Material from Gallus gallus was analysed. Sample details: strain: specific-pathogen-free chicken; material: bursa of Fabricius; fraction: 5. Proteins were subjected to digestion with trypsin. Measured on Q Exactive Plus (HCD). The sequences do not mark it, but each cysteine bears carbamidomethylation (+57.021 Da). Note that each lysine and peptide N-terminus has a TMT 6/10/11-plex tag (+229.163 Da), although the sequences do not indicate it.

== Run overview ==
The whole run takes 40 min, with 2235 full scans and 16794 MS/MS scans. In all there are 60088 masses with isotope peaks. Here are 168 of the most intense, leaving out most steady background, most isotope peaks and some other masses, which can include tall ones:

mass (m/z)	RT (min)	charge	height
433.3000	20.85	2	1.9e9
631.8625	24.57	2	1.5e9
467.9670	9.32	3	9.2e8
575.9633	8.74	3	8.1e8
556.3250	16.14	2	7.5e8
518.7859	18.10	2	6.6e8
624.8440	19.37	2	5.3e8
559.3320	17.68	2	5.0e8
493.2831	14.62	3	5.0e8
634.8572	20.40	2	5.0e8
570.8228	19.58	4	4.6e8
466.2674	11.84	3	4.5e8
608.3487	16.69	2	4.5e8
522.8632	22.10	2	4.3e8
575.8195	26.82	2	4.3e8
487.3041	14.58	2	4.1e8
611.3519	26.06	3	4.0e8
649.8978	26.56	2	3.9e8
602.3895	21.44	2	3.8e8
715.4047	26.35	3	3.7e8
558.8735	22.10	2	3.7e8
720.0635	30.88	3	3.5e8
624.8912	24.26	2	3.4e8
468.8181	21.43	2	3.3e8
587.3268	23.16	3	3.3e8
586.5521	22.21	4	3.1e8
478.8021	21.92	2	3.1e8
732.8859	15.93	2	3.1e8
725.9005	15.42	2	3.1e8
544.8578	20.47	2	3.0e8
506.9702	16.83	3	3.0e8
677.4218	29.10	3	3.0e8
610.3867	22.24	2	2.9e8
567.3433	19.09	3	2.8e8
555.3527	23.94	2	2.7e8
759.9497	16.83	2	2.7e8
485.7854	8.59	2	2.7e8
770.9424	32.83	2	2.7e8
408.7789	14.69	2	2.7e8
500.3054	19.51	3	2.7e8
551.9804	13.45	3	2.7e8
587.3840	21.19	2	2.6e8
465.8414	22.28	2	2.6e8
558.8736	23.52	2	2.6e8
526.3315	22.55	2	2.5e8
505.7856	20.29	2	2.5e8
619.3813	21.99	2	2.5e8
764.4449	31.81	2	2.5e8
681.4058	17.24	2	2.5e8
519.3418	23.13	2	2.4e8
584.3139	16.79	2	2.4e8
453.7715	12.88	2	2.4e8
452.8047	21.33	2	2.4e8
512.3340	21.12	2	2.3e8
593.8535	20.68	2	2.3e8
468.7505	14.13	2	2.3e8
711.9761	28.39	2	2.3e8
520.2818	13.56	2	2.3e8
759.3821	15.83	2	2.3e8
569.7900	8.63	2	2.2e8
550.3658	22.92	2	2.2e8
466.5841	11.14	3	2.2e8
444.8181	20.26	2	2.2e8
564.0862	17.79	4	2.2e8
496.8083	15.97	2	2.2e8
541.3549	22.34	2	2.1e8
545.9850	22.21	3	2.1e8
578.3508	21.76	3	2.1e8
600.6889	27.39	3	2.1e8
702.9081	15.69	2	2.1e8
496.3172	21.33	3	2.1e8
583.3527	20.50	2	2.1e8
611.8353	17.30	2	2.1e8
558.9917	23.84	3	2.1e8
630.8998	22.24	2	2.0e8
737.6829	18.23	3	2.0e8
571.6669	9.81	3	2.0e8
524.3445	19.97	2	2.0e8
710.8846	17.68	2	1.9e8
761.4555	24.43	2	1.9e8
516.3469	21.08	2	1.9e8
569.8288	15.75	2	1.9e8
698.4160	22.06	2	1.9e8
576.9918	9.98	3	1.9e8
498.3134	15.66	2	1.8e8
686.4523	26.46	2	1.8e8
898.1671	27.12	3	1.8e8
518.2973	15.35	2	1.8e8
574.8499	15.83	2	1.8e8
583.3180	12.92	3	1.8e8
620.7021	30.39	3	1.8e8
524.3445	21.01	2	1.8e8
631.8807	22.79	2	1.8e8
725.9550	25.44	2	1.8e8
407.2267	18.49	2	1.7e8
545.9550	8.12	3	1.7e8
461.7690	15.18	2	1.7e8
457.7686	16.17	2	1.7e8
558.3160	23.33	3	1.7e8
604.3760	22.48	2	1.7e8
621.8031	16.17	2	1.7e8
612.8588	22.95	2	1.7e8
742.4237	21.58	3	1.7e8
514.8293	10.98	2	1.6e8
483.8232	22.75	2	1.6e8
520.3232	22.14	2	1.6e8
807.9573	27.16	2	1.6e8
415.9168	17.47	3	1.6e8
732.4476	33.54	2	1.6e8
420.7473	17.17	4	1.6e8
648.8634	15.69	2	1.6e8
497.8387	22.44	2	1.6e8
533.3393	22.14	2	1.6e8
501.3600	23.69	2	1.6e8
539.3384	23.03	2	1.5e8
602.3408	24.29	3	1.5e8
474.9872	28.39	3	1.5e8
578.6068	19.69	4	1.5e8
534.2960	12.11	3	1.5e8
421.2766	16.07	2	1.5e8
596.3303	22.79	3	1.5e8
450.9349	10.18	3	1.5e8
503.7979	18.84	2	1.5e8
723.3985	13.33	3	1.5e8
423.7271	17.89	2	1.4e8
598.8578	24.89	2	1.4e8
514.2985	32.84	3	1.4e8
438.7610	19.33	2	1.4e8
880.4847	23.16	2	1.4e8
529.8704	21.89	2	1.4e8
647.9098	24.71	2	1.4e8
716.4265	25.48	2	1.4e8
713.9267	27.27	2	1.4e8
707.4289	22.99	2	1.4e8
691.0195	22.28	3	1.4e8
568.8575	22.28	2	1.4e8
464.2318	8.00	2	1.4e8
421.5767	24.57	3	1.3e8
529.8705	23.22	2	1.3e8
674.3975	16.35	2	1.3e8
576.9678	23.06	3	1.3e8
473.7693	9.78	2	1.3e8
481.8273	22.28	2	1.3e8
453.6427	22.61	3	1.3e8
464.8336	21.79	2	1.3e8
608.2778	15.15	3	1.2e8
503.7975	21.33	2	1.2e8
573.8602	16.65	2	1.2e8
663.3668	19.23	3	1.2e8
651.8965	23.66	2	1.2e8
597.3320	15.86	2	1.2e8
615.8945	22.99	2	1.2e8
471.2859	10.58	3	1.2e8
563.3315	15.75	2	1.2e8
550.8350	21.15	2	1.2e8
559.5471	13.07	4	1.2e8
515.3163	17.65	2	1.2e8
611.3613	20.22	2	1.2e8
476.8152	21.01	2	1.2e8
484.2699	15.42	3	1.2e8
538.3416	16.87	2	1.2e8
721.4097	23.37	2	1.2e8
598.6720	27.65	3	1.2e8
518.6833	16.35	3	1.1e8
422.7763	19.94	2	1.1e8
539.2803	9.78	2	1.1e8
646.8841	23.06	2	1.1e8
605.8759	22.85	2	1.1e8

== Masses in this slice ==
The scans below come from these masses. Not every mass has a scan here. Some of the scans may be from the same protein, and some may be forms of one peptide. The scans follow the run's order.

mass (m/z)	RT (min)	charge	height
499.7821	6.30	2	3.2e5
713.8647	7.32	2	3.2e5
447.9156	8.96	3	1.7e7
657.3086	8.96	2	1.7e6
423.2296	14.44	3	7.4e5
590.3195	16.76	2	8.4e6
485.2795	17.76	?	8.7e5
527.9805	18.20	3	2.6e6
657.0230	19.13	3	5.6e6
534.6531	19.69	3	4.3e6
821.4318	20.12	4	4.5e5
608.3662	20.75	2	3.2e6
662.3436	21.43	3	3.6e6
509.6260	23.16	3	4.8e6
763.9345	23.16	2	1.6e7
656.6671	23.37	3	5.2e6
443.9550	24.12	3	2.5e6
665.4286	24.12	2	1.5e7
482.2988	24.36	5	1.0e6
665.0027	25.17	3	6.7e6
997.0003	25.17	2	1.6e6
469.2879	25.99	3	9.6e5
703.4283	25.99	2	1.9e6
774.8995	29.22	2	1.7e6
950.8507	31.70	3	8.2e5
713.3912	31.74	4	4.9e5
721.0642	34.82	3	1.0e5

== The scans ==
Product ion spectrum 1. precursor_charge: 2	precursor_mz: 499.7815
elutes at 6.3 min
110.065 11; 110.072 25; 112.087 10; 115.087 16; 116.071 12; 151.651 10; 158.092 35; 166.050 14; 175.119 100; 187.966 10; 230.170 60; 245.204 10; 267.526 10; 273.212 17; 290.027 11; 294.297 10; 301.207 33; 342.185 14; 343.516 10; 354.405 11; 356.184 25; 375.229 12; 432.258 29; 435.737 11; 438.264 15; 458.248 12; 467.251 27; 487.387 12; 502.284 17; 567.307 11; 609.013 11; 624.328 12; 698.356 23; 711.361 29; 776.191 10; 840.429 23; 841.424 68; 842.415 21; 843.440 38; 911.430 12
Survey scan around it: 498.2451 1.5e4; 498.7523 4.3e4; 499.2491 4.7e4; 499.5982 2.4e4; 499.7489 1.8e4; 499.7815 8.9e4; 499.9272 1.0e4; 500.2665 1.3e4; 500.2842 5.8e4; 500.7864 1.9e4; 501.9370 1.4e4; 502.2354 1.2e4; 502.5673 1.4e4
Putative peptide: AHEGSIR
Probability: 98%
From: WD repeat domain 36 (WDR36, A0A8V0YDD9)
Interpreted peaks:
ion	m/z
imm H	110.072
imm R-NH3	112.087
y1-NH3+	158.092
y1+	175.119
intact tag	230.170
a1+	273.212
b1+	301.207
b5++	356.184
y4+	432.258
b2+	438.264
b3+	567.307
b4+	624.328
y6+	698.356
b5+	711.361

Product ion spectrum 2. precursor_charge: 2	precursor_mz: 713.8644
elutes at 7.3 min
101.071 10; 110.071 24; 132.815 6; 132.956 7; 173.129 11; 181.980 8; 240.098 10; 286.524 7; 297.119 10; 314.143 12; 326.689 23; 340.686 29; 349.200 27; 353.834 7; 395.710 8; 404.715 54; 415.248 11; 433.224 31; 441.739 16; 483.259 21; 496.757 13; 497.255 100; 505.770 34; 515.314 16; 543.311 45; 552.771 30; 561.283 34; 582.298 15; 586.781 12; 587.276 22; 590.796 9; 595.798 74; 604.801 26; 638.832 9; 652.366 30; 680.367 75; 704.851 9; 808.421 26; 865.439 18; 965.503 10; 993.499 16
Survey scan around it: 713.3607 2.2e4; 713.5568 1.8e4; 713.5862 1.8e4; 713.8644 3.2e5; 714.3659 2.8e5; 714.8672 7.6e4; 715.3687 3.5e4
Putative peptide: not identified

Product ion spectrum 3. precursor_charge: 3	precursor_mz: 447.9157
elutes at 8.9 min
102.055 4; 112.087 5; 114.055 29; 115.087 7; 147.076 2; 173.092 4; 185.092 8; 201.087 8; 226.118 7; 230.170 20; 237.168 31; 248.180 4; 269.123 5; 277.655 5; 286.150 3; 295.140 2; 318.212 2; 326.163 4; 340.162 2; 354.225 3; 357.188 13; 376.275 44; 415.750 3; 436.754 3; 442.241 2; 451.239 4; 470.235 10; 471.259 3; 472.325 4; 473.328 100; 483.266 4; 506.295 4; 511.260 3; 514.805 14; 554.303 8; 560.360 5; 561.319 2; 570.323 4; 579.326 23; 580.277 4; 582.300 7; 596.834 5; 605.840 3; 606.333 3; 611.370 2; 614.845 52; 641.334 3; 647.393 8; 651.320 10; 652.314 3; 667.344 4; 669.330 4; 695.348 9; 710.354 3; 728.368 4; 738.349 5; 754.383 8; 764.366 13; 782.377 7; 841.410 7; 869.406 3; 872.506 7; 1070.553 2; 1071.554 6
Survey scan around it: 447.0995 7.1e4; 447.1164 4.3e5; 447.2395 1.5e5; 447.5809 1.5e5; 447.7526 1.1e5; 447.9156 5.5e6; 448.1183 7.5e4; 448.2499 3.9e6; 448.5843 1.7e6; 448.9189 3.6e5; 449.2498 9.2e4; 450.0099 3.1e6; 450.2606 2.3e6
Putative peptide: not identified

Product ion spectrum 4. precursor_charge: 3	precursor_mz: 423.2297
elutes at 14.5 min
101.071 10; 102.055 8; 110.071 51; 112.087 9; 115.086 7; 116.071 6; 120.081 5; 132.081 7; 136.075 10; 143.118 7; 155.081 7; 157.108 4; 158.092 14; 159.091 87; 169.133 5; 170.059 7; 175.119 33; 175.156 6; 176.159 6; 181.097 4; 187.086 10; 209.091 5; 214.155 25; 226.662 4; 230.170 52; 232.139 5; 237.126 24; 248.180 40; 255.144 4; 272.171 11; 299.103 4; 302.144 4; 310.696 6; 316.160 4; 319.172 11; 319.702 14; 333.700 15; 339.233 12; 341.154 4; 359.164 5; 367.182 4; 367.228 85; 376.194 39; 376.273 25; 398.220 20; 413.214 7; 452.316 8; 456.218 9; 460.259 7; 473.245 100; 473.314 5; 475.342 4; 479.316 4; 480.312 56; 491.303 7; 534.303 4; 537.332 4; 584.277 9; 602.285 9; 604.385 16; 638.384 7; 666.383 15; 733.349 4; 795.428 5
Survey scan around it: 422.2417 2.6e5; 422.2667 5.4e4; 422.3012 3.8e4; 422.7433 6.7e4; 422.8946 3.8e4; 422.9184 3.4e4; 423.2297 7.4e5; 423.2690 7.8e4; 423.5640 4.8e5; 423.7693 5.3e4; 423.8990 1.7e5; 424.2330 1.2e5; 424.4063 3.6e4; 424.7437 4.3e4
Putative peptide: HLWEPGSGR
Probability: 99%
From: Spermatogenesis associated 20 (SPATA20, A0A8V1ALD0)
Interpreted peaks:
ion	m/z
imm E	102.055
imm H	110.071
imm R-NH3	112.087
internal PG	155.081
y1-H2O+	157.108
y1-NH3+	158.092
imm W	159.091
y1+	175.119
intact tag	230.170
y2+	232.139
y5++	237.126
y3-NH3+	302.144
y3+	319.172
b3++	333.700
a1+	339.233
y4-NH3+	359.164
b1+	367.228
y4+	376.194
b4++	398.220
a2+	452.316
y5-NH3+	456.218
y5+	473.245
b2+	480.312
y6-H2O+	584.277
y6+	602.285
b3+	666.383
b4+	795.428

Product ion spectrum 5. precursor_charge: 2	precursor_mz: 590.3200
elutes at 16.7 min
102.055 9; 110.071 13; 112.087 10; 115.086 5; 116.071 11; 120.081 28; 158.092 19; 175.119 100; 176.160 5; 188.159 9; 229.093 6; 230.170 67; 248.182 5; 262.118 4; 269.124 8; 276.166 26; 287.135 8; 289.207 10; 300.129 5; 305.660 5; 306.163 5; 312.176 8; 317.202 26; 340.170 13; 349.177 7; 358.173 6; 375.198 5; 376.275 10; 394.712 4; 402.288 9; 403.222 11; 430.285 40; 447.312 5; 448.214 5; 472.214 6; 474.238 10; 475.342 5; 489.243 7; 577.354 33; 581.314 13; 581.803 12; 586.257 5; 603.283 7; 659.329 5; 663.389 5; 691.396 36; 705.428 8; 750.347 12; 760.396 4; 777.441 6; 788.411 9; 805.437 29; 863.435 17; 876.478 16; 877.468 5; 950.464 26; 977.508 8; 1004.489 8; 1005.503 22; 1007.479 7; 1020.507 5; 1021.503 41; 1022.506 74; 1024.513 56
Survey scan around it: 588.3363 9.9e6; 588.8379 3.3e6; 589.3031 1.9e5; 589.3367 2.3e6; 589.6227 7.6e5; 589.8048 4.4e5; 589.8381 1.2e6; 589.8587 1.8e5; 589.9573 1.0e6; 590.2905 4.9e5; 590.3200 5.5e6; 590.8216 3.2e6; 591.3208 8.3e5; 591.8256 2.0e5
Putative peptide: SLFNNAER
Probability: 99%
From: Exportin-7 (XPO7, Q5ZLT0)
Interpreted peaks:
ion	m/z
imm E	102.055
imm R-NH3	112.087
imm F	120.081
y1-NH3+	158.092
y1+	175.119
internal NN	229.093
intact tag	230.170
internal FN	262.118
y2-NH3+	287.135
a1+	289.207
internal NNA	300.129
b1+	317.202
y3-NH3+	358.173
y3+	375.198
a2+	402.288
b2+	430.285
y4-NH3+	472.214
y4+	489.243
b3+	577.354
parent-H2O++	581.314
parent-NH3++	581.803
y5-NH3+	586.257
y5+	603.283
b4+	691.396
y6+	750.347
a5+	777.441
b5-NH3+	788.411
b5+	805.437
y7+	863.435
b6+	876.478

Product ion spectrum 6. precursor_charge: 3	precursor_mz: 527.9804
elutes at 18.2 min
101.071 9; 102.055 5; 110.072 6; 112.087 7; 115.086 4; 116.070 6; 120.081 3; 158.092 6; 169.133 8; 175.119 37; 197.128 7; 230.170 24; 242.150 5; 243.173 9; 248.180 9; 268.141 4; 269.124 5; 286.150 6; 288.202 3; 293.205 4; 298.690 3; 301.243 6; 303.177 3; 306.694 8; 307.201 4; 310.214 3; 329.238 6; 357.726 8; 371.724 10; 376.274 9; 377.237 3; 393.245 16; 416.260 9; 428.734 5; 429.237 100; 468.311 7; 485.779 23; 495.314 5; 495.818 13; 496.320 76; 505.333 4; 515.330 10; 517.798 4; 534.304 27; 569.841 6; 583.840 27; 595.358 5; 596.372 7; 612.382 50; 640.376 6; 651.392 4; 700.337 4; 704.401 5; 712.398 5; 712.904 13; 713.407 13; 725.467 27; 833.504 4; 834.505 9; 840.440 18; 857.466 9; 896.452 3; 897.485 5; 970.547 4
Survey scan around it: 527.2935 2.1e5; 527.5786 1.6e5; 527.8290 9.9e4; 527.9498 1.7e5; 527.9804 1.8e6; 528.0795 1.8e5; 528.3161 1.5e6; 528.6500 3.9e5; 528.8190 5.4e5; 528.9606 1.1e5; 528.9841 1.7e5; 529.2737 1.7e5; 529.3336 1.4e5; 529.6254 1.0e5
Putative peptide: VRQEDIPVLQR
Probability: 99%
From: Syntaxin-17 (STX17, A0A8V0XXS1)
Interpreted peaks:
ion	m/z
imm Q	101.071
imm E	102.055
imm R-NH3	112.087
y1-NH3+	158.092
internal PV-CO	169.133
y1+	175.119
internal PV	197.128
intact tag	230.170
internal LQ	242.150
b2++	243.173
y2-NH3+	286.150
b3-NH3++	298.690
a1+	301.243
y2+	303.177
y5++	306.694
b3++	307.201
internal IPV	310.214
b1+	329.238
b4++	371.724
y3+	416.260
b5++	429.237
b2-NH3+	468.311
b6++	485.779
y4+	515.330
b7++	534.304
b8++	583.840
y5-NH3+	595.358
b3-NH3+	596.372
y5+	612.382
b9++	640.376
y6+	725.467
b5-NH3+	840.440
b5+	857.466
b6+	970.547

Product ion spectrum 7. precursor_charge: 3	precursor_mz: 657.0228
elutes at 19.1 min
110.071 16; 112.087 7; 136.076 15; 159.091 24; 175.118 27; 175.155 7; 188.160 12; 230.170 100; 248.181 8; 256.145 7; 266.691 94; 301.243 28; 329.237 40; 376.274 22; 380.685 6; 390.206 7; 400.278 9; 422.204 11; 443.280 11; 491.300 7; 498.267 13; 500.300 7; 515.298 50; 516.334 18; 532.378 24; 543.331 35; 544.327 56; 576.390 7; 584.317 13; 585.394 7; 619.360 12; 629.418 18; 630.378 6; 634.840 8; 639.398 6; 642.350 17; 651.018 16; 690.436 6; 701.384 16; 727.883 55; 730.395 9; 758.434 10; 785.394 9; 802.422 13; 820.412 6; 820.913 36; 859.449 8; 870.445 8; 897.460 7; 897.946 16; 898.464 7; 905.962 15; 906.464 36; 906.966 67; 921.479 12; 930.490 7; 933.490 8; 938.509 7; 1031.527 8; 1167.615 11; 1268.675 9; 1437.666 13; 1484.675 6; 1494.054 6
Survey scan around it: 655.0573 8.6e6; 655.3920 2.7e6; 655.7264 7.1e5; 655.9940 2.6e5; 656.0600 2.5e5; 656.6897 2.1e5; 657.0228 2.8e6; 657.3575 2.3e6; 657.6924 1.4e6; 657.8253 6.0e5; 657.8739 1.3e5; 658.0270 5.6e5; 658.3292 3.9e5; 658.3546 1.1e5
Putative peptide: VADWTGATYQDKR
Probability: 99%
From: Eukaryotic translation initiation factor 3 subunit D (EIF3D, F1NCE1)
Interpreted peaks:
ion	m/z
imm R-NH3	112.087
imm Y	136.076
imm W	159.091
y1+	175.118
intact tag	230.170
y2++	266.691
a1+	301.243
b1+	329.237
b2+	400.278
b3+	515.298
y2+	532.378
y8++	584.317
y3-NH3+	630.378
y9++	634.840
parent-H2O+++	651.018
b4+	701.384
y10++	727.883
y4-NH3+	758.434
y11++	785.394
b5+	802.422
y12++	820.913
b6+	859.449
b7+	930.490
y5+	938.509
b8+	1031.527
y8+	1167.615
y9+	1268.675
b11+	1437.666

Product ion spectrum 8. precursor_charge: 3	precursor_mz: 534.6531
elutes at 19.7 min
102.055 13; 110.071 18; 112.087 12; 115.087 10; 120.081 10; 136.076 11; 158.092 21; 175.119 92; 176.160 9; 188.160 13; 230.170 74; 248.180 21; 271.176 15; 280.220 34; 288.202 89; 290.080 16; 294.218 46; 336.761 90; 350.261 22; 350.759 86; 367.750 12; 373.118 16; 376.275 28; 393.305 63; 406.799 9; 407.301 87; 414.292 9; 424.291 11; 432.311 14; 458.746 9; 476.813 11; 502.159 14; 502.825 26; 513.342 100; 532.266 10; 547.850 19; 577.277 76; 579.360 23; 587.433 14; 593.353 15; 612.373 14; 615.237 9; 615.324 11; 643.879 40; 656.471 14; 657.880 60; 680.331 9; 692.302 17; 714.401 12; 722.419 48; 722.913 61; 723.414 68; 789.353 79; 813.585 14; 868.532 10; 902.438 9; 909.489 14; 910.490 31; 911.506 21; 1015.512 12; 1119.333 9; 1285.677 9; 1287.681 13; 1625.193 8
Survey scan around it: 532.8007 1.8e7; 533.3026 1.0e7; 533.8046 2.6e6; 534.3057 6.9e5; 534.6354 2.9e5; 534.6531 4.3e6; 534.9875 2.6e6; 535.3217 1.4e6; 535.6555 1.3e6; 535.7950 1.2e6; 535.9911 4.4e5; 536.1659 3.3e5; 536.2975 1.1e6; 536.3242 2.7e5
Putative peptide: KLLPDCEIR
Probability: 99%
From: Hexokinase-2 (HK2, A0A8V0ZAR2)
Interpreted peaks:
ion	m/z
imm E	102.055
imm R-NH3	112.087
y1-NH3+	158.092
y1+	175.119
intact tag	230.170
y2-NH3+	271.176
y2+	288.202
internal CE	290.080
b1++	294.218
b2++	350.759
internal PDC	373.118
b3++	407.301
internal PDCE	502.159
b5++	513.342
y4+	577.277
b1+	587.433
b6++	593.353
b7++	657.880
y5+	692.302
y6+	789.353
b3+	813.585
y7+	902.438
y8+	1015.512

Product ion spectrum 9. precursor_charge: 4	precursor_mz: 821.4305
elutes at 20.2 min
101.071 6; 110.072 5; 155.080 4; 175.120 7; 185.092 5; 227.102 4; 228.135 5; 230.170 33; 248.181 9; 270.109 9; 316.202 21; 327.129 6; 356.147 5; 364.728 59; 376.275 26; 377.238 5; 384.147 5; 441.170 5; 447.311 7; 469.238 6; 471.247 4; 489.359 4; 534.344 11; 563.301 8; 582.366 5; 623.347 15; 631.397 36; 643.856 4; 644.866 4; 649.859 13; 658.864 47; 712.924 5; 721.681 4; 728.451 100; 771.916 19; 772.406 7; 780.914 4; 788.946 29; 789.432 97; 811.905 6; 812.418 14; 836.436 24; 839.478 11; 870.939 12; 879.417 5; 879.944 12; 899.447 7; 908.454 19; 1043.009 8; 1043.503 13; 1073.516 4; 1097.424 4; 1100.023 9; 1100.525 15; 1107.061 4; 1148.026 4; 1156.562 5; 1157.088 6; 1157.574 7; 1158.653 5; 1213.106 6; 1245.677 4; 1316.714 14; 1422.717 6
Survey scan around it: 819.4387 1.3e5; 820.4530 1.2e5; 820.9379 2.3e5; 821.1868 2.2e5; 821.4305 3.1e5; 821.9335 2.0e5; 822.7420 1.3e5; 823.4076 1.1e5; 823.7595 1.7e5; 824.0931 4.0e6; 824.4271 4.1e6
Putative peptide: GKAEGEQSAPEESGPGDGGLLQ[Deamidated]PPSAK at M+1
Probability: 60%
Next best: GKAEGEQSAPEESGPGDGGLLQPPSAK at M+2 (confidence 25%)
From: Nucleolar RNA helicase 2 (LOC423693, A0A8V0ZTR5)
Interpreted peaks, assuming the first:
ion	m/z
imm Q	101.071
internal GP	155.080
internal PS	185.092
internal PE	227.102
internal GGL	228.135
intact tag	230.170
internal PGD	270.109
y4++	316.202
internal GPGD	327.129
internal PEE	356.147
y5++	364.728
y1+	376.275
internal PGDGG	384.147
y2+	447.311
y3+	534.344
b8++	623.347
y4+	631.397
b9-H2O++	649.859
b9++	658.864
y5+	728.451
b11++	771.916
b12++	836.436
y6-H2O+	839.478
b13-H2O++	870.939
b13++	879.944
b14-H2O++	899.447
b14++	908.454
b17++	1043.009
b17++ 13C	1043.503
b19++	1100.023
b19++ 13C	1100.525
b20++	1156.562
b7+	1158.653
b21++	1213.106
b8+	1245.677
b9+	1316.714

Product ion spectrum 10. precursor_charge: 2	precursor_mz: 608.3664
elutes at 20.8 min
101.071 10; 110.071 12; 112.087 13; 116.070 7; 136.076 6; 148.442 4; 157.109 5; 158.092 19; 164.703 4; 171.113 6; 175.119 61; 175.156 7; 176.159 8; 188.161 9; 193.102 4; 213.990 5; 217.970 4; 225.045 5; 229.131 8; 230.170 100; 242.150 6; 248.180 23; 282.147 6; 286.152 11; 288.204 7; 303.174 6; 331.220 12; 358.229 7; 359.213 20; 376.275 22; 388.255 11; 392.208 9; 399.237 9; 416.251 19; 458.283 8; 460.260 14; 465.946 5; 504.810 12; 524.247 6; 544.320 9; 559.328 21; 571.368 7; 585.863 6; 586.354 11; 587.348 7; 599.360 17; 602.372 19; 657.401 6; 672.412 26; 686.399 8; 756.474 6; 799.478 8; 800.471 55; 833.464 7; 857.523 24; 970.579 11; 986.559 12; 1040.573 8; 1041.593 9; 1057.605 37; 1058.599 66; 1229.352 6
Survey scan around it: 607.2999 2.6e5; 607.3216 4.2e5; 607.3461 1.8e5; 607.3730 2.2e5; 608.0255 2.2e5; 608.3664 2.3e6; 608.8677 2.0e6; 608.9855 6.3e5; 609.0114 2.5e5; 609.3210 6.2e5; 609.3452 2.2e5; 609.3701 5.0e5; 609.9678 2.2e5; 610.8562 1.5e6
Putative peptide: ETVLQLGAR
Probability: 99%
From: Serine/threonine-protein kinase VRK2 (VRK2, A0A8V0Z124)
Interpreted peaks:
ion	m/z
imm Q	101.071
imm R-NH3	112.087
y1-H2O+	157.109
y1-NH3+	158.092
y1+	175.119
y2-NH3+	229.131
intact tag	230.170
internal LGA	242.150
y3-NH3+	286.152
y3+	303.174
a1+	331.220
b1+	359.213
y4-NH3+	399.237
b2+	460.260
y5+	544.320
b3+	559.328
parent-H2O++	599.360
y6+	657.401
b4+	672.412
y7+	756.474
b5+	800.471
y8+	857.523
b7+	970.579

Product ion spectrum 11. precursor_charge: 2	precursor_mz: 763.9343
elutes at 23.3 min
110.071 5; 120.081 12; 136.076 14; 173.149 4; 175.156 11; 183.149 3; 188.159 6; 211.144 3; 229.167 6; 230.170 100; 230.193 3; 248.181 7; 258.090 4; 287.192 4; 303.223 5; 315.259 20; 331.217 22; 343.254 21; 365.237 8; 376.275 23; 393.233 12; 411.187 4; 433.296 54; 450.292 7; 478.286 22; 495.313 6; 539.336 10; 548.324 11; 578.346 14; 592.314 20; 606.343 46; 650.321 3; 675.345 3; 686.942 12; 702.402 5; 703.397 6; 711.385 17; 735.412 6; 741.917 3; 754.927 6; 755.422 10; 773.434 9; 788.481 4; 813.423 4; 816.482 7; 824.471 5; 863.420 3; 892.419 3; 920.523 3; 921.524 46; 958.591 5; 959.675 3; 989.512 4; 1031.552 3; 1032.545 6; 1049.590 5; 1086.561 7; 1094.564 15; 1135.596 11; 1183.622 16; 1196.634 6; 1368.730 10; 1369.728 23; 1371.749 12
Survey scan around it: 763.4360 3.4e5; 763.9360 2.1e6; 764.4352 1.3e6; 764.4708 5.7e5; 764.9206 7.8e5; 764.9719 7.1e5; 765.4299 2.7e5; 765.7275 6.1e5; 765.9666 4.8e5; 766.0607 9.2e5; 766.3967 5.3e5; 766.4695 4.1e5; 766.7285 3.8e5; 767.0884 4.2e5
Putative peptide: TFQPIYDGK
Probability: 99%
From: Nucleolar RNA helicase 2 (LOC423693, A0A8V0ZTR5)
Interpreted peaks:
ion	m/z
imm F	120.081
imm Y	136.076
internal PI-CO	183.149
internal PI	211.144
intact tag	230.170
a1+	303.223
b1+	331.217
y1+	376.275
y2+	433.296
a2+	450.292
b2+	478.286
y3+	548.324
a3+	578.346
b3+	606.343
b4+	703.397
y4+	711.385
parent-H2O++	754.927
parent-NH3++	755.422
a5+	788.481
b5+	816.482
y5+	824.471
y6+	921.524
y7-NH3+	1032.545
y7+	1049.590
b7+	1094.564

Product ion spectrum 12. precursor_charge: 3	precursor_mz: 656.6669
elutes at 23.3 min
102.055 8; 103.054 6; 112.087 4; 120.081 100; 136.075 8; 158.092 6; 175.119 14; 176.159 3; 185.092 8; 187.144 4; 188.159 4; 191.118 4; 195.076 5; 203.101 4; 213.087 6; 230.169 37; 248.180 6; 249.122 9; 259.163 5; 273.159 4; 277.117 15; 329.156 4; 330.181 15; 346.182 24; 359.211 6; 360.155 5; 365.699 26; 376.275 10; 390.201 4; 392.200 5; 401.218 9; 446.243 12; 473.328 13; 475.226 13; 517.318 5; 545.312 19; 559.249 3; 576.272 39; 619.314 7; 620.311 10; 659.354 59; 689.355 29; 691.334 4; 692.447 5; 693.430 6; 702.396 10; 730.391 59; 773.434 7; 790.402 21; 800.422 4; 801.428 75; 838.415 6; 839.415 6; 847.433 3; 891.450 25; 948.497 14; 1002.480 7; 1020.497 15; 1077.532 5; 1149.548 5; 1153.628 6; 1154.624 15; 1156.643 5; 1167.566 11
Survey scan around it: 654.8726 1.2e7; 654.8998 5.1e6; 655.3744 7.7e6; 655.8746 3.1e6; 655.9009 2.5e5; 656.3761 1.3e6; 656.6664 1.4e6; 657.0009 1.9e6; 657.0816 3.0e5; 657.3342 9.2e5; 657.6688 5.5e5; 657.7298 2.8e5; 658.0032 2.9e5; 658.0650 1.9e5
Putative peptide: ESVNAAFETTLTEGNR
Probability: 99%
From: Enoyl-CoA hydratase, mitochondrial (ECHS1, A0A8V0ZNU3)
Interpreted peaks:
ion	m/z
imm E	102.055
imm R-NH3	112.087
imm F	120.081
y1-NH3+	158.092
y1+	175.119
internal TT-H2O	185.092
internal TT	203.101
intact tag	230.169
internal FE-CO	249.122
internal FE	277.117
y3-NH3+	329.156
y3+	346.182
b1+	359.211
b2+	446.243
y4+	475.226
a3+	517.318
b3+	545.312
y5-NH3+	559.249
y5+	576.272
b4+	659.354
y6+	689.355
a5+	702.396
b5+	730.391
a6+	773.434
y7+	790.402
b6+	801.428
y8+	891.450
b7+	948.497
y9-H2O+	1002.480
y9+	1020.497
b8+	1077.532
y10-H2O+	1149.548
y10+	1167.566

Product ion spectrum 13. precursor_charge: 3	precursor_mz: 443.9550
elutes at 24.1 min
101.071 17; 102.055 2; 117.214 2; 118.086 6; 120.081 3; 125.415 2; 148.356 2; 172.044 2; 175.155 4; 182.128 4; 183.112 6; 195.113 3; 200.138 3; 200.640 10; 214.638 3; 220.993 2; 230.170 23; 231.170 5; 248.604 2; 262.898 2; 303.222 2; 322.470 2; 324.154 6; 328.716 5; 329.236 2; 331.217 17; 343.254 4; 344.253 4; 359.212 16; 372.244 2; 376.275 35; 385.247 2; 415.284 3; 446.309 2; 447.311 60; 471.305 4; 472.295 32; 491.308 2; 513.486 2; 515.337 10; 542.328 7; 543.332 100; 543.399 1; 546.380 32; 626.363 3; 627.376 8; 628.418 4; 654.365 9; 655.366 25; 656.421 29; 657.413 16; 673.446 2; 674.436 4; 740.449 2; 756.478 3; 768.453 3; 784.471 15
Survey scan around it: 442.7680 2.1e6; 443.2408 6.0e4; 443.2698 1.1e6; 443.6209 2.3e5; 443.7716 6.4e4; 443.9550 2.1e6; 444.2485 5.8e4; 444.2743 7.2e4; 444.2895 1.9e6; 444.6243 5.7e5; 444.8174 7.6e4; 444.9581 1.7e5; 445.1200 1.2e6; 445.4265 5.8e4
Putative peptide: ELAIQVAK
Probability: 99%
From: Nucleolar RNA helicase 2 (LOC423693, A0A8V0ZTR5)
Interpreted peaks:
ion	m/z
imm Q	101.071
imm E	102.055
intact tag	230.170
a1+	331.217
b1+	359.212
y1+	376.275
y2+	447.311
b2+	472.295
a3+	515.337
b3+	543.332
y3+	546.380
a4+	628.418
b4+	656.421
y4-NH3+	657.413
y4+	674.436
a5+	756.478
b5+	784.471

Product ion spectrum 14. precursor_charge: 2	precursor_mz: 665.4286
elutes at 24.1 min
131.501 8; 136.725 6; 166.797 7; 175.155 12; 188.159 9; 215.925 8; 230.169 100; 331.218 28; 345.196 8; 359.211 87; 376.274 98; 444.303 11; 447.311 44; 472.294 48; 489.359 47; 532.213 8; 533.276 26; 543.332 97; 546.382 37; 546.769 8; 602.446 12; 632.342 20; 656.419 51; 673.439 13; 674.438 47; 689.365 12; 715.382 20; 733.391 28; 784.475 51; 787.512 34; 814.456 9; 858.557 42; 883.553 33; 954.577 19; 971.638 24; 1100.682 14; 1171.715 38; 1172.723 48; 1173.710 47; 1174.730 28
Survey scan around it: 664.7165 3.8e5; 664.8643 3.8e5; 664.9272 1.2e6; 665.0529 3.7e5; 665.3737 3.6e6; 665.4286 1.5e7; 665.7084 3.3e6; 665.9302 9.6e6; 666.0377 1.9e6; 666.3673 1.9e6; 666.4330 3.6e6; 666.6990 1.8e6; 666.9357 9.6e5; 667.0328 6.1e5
The same neutral mass as scan 13, at another charge and at about the same time. Shared peaks include scan 13's b2+, b3+, b4+, b5+, y1+, y2+, y3+ and y4+.
Putative peptide: ELAIQVAK
Probability: 99%
From: Nucleolar RNA helicase 2 (LOC423693, A0A8V0ZTR5)
Interpreted peaks:
ion	m/z
intact tag	230.169
a1+	331.218
b1+	359.211
y1+	376.274
a2+	444.303
y2+	447.311
b2+	472.294
b3+	543.332
y3+	546.382
b4+	656.419
y4+	674.438
b5+	784.475
y5+	787.512
y6+	858.557
b7+	954.577
y7+	971.638

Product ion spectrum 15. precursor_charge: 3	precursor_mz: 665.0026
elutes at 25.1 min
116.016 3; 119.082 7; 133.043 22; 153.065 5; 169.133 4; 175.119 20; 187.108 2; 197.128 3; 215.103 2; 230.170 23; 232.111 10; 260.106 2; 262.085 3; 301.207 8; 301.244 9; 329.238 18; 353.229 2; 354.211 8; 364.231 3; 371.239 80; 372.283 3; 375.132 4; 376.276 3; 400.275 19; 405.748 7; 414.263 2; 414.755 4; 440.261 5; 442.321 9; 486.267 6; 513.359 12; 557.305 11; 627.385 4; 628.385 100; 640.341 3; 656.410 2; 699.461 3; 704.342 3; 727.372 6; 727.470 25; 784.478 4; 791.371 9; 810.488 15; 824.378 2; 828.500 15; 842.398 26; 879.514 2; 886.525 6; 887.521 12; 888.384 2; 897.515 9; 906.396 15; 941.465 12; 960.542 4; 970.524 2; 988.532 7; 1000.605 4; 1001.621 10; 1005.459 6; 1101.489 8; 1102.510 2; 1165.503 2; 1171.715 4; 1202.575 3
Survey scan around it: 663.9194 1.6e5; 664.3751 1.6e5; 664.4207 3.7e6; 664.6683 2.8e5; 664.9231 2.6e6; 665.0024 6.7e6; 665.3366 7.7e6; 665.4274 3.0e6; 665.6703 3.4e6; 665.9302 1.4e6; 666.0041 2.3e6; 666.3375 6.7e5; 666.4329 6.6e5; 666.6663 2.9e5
Putative peptide: AVLDVTCVDSM[Oxidation]ADPVR
Probability: 99%
From: Cathelicidin-1 (CATHL1, Q6QLQ5) (or a close relative)
Interpreted peaks:
ion	m/z
imm C(cam)	133.043
internal PV-CO	169.133
y1+	175.119
internal DV-CO	187.108
internal PV	197.128
internal DV	215.103
intact tag	230.170
internal CV-CO	232.111
internal CV	260.106
internal TC	262.085
b1+	301.207
y3-H2O+	353.229
y3-NH3+	354.211
y3+	371.239
a2+	372.283
internal CVD	375.132
b2+	400.275
y4+	486.267
b3+	513.359
y5+	557.305
b4+	628.385
y6-CH4SO+	640.341
y6+	704.342
y7-CH4SO+	727.372
y7+	791.371
b6-H2O+	810.488
b6+	828.500
y8-CH4SO+	842.398
y8-H2O+	888.384
y8+	906.396
y9-CH4SO+	941.465
a7+	960.542
b7-H2O+	970.524
b7+	988.532
y9+	1005.459
y10+	1165.503

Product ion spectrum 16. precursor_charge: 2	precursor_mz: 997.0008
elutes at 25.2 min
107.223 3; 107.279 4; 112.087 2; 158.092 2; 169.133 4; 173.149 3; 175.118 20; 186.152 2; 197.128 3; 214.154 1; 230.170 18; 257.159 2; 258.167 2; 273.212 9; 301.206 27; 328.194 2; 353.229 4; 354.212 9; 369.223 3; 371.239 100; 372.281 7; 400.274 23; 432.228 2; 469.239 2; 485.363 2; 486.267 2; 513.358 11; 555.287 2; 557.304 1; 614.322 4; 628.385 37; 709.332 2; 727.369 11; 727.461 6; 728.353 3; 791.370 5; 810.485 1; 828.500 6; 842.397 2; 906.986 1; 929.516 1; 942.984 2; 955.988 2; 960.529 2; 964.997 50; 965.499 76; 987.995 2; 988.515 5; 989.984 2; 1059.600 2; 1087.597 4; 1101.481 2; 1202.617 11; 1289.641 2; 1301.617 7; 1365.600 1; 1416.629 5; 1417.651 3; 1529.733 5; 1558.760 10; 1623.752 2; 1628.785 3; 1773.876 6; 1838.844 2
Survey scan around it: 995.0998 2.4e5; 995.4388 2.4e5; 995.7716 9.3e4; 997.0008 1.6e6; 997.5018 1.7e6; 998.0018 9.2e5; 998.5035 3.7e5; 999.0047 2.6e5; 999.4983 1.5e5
The same neutral mass as scan 15, in a different charge state and at about the same time. Shared peaks include scan 15's b3+, b4+, b6+, y1+, y3+, y4+, y5+ and y7+.
Putative peptide: AVLDVTCVDSM[Oxidation]ADPVR
Probability: 99%
From: Cathelicidin-1 (CATHL1, Q6QLQ5) (or a close relative)
Interpreted peaks:
ion	m/z
imm R-NH3	112.087
y1-NH3+	158.092
internal PV-CO	169.133
y1+	175.118
internal PV	197.128
intact tag	230.170
y2-NH3+	257.159
a1+	273.212
b1+	301.206
y3-H2O+	353.229
y3-NH3+	354.212
y3+	371.239
a2+	372.281
b2+	400.274
y4-NH3+	469.239
a3+	485.363
y4+	486.267
b3+	513.358
y5+	557.304
b4+	628.385
y7-CH4SO+	727.369
y7+	791.370
b6-H2O+	810.485
b6+	828.500
y8-CH4SO+	842.397
parent-CH4SO++	964.997
parent-CH4SO++ 13C	965.499
parent-H2O++	987.995
a8+	1059.600
b8+	1087.597
b9+	1202.617
y12-CH4SO+	1301.617
y12+	1365.600
y13-CH4SO+	1416.629
b13-CH4SO+	1558.760
y15-CH4SO+	1628.785

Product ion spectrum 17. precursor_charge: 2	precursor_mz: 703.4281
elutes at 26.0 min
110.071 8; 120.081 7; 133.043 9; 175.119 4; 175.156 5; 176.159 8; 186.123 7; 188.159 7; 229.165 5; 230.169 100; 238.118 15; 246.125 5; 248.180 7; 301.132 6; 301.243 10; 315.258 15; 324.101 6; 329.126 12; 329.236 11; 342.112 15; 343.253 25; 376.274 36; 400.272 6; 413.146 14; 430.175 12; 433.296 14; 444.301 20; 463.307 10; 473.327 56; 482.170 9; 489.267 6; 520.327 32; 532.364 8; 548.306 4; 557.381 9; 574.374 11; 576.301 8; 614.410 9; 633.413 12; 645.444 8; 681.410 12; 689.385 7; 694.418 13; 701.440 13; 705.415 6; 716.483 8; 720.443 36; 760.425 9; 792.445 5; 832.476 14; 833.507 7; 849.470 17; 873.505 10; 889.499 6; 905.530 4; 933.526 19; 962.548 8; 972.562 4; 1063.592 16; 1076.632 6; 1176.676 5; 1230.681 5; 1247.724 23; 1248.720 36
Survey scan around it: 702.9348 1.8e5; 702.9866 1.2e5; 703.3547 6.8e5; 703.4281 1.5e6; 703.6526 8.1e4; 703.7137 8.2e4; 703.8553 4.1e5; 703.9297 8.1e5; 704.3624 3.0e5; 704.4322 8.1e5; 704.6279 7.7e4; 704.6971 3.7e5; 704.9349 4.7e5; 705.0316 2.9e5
Putative peptide: LTLGSMTPK
Probability: 99%
From: Ankyrin repeat domain 13A (ANKRD13A, A0A8V0ZT30)
Interpreted peaks:
ion	m/z
intact tag	230.169
a1+	315.258
b1+	343.253
y1+	376.274
b2+	444.301
y2+	473.327
b3+	557.381
y3+	574.374
b4+	614.410
parent-H2O++	694.418
b5+	701.440
y4+	705.415
y5+	792.445
b6+	832.476
y6+	849.470
a7+	905.530
b7+	933.526
y7+	962.548
y8+	1063.592

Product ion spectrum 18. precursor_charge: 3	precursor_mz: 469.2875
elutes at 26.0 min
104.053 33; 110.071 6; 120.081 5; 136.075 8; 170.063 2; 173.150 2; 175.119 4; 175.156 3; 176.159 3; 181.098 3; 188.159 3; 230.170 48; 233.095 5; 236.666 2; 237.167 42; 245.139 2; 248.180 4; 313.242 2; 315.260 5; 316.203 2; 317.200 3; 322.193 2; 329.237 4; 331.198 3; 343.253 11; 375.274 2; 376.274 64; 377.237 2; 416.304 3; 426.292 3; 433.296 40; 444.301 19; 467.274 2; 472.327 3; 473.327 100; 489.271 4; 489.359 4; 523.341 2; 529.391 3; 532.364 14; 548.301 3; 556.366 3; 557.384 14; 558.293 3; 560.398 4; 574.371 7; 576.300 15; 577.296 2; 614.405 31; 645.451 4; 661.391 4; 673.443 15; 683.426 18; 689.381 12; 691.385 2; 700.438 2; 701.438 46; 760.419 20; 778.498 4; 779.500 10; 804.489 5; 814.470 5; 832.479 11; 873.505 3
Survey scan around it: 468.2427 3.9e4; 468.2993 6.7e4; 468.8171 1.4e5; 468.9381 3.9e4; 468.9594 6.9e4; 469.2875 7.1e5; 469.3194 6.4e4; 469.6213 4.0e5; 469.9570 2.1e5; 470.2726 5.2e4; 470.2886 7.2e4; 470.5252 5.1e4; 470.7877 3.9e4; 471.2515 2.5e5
The same neutral mass as scan 17, in a different charge state and at about the same time. Recurring here: that scan's b2+, b3+, b4+, b5+, b6+, y1+, y2+ and y3+.
Putative peptide: LTLGSMTPK
Probability: 99%
From: Ankyrin repeat domain 13A (ANKRD13A, A0A8V0ZT30)
Interpreted peaks:
ion	m/z
imm M	104.053
intact tag	230.170
internal MT	233.095
y2++	237.167
a1+	315.260
b1+	343.253
y1+	376.274
a2+	416.304
b2-H2O+	426.292
b2+	444.301
y2+	473.327
a3+	529.391
y3-H2O+	556.366
b3+	557.384
y3+	574.371
b4+	614.405
a5+	673.443
b5-H2O+	683.426
b5+	701.438
b6-H2O+	814.470
b6+	832.479

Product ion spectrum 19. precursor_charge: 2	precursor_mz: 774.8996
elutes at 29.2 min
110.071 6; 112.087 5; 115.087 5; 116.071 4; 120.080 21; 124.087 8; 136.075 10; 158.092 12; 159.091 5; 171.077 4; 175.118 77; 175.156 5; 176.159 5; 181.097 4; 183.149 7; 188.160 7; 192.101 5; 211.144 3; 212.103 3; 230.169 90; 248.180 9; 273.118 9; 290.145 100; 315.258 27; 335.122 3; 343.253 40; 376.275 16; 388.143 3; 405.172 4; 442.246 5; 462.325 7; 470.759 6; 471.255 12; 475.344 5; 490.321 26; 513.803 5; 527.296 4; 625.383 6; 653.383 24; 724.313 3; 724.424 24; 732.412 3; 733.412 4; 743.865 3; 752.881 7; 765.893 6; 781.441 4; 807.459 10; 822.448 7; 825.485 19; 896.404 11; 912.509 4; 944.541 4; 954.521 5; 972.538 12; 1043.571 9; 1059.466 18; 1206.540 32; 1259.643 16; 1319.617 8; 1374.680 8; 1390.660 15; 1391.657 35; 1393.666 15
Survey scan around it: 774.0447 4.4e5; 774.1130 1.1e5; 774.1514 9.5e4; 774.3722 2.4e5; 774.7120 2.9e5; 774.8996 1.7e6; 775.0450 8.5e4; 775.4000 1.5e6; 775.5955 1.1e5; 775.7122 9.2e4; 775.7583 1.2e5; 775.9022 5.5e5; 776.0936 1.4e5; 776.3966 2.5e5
Putative peptide: LFYATFATDDR
Probability: 99%
From: Enoyl-CoA hydratase, mitochondrial (ECHS1, A0A8V0ZNU3)
Interpreted peaks:
ion	m/z
imm R-NH3	112.087
imm F	120.080
imm Y	136.075
y1-NH3+	158.092
y1+	175.118
intact tag	230.169
y2-NH3+	273.118
y2+	290.145
a1+	315.258
b1+	343.253
y3-NH3+	388.143
y3+	405.172
a2+	462.325
b2+	490.321
a3+	625.383
b3+	653.383
y6+	724.313
b4+	724.424
parent-H2O++	765.893
b5-H2O+	807.459
y8+	896.404
a6+	944.541
b6-H2O+	954.521
b6+	972.538
b7+	1043.571
y9+	1059.466
y10+	1206.540
b9+	1259.643
b10+	1374.680

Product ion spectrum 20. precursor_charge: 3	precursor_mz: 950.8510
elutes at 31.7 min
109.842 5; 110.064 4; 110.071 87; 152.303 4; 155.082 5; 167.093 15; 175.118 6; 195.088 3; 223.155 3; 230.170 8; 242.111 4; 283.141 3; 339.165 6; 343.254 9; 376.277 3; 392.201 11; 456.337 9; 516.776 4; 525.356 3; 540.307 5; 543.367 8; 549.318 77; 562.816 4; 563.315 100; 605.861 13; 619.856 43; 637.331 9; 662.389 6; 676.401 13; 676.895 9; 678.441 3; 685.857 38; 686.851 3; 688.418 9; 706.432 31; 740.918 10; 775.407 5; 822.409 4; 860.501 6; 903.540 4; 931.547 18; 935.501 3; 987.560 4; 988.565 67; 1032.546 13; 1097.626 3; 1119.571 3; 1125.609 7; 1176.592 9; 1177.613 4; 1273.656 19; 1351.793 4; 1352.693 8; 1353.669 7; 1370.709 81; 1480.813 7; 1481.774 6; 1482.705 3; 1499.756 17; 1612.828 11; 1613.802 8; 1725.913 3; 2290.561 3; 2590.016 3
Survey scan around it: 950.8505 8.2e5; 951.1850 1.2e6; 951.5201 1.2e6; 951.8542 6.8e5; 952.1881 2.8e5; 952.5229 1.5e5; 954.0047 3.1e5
Putative peptide: LLSYPGAGHLIEPPGSPLCSISSLR
Probability: 99%
From: Bile acid-CoA:amino acid N-acyltransferase (BAAT, A0A8V0Z793)
Interpreted peaks:
ion	m/z
imm H	110.071
internal PG	155.082
internal GH-CO	167.093
y1+	175.118
internal GH	195.088
intact tag	230.170
internal PGS	242.111
internal PGAG	283.141
internal PPGS	339.165
b1+	343.254
b2+	456.337
y9++	516.776
b3-H2O+	525.356
b3+	543.367
b9++	563.315
b10++	619.856
y12++	637.331
y6+	662.389
b11++	676.401
a4+	678.441
y13++	685.857
b4-H2O+	688.418
b4+	706.432
b12++	740.918
y7+	822.409
b6+	860.501
b7+	931.547
y8+	935.501
b8+	988.565
y9+	1032.546
a9+	1097.626
y10+	1119.571
b9+	1125.609
y11+	1176.592
y12+	1273.656
b11+	1351.793
y13-H2O+	1352.693
y13-NH3+	1353.669
y13+	1370.709
b12+	1480.813
y14-NH3+	1482.705
y14+	1499.756
y15+	1612.828
y16+	1725.913

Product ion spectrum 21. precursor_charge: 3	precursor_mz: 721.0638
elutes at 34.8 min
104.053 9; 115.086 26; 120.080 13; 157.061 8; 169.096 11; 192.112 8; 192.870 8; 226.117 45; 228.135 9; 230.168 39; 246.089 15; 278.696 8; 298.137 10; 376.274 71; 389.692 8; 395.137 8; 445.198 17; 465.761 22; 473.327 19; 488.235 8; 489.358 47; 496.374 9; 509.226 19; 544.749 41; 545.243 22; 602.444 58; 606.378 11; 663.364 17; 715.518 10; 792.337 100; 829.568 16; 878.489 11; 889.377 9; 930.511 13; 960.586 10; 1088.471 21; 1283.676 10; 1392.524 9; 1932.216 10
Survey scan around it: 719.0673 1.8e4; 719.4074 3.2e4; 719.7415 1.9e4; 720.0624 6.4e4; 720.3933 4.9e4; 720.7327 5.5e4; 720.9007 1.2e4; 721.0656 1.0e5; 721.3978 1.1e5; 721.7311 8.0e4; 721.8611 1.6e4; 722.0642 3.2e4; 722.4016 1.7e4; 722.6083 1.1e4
Putative peptide: ACTDDPQAIMNIILK
Probability: 99%
From: Zinc finger FYVE domain-containing protein 26 (ZFYVE26, A0A8V0ZIJ0)
Interpreted peaks:
ion	m/z
imm M	104.053
internal PQ	226.117
internal NI	228.135
intact tag	230.168
internal MN	246.089
y1+	376.274
y2+	489.358
y3+	602.444
y4+	715.518
b5+	792.337
y5+	829.568
b6+	889.377
b8+	1088.471

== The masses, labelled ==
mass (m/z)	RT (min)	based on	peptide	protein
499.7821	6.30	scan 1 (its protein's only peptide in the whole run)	AHEGSIR	WDR36 (rests on one peptide)
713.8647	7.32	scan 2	not assigned	-
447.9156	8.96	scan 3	not assigned	-
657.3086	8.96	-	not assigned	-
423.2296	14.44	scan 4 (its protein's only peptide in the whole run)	HLWEPGSGR	SPATA20 (rests on one peptide)
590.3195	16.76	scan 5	SLFNNAER	XPO7
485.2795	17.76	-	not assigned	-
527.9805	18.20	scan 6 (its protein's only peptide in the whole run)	VRQEDIPVLQR	STX17 (rests on one peptide)
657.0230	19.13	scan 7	VADWTGATYQDKR	EIF3D
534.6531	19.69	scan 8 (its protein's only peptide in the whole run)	KLLPDCEIR	HK2 (rests on one peptide)
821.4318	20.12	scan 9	GKAEGEQSAPEESGPGDGGLLQ[Deamidated]PPSAK at M+1 (uncertain)	Nucleolar RNA helicase 2 (A0A8V0ZTR5)
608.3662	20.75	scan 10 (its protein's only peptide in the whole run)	ETVLQLGAR	VRK2 (rests on one peptide)
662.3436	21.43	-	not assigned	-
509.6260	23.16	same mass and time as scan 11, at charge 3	TFQPIYDGK	Nucleolar RNA helicase 2 (A0A8V0ZTR5)
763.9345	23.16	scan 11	TFQPIYDGK	Nucleolar RNA helicase 2 (A0A8V0ZTR5)
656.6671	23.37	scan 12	ESVNAAFETTLTEGNR	ECHS1
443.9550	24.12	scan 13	ELAIQVAK	Nucleolar RNA helicase 2 (A0A8V0ZTR5)
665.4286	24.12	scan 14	ELAIQVAK	Nucleolar RNA helicase 2 (A0A8V0ZTR5)
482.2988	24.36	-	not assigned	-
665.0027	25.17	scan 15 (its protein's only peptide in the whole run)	AVLDVTCVDSM[Oxidation]ADPVR	CATHL1 (or a close relative) (rests on one peptide)
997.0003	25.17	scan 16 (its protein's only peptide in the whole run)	AVLDVTCVDSM[Oxidation]ADPVR	CATHL1 (or a close relative) (rests on one peptide)
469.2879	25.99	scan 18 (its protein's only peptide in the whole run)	LTLGSMTPK	ANKRD13A (rests on one peptide)
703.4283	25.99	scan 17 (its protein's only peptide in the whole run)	LTLGSMTPK	ANKRD13A (rests on one peptide)
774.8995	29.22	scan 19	LFYATFATDDR	ECHS1
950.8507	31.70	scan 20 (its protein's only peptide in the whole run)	LLSYPGAGHLIEPPGSPLCSISSLR	BAAT (rests on one peptide)
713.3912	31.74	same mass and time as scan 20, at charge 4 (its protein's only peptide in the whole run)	LLSYPGAGHLIEPPGSPLCSISSLR	BAAT (rests on one peptide)
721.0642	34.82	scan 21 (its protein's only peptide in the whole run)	ACTDDPQAIMNIILK	ZFYVE26 (rests on one peptide)

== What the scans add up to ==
- Scans 9, 11, 13 and 14: 3 peptides of Nucleolar RNA helicase 2 (LOC423693, A0A8V0ZTR5). These scans cover residues 49-75, 151-159 and 206-213 of its 686 residues.
- Scans 12 and 19: 2 peptides of Enoyl-CoA hydratase, mitochondrial (ECHS1, A0A8V0ZNU3). These scans cover residues 284-299 and 304-314 of its 332 residues.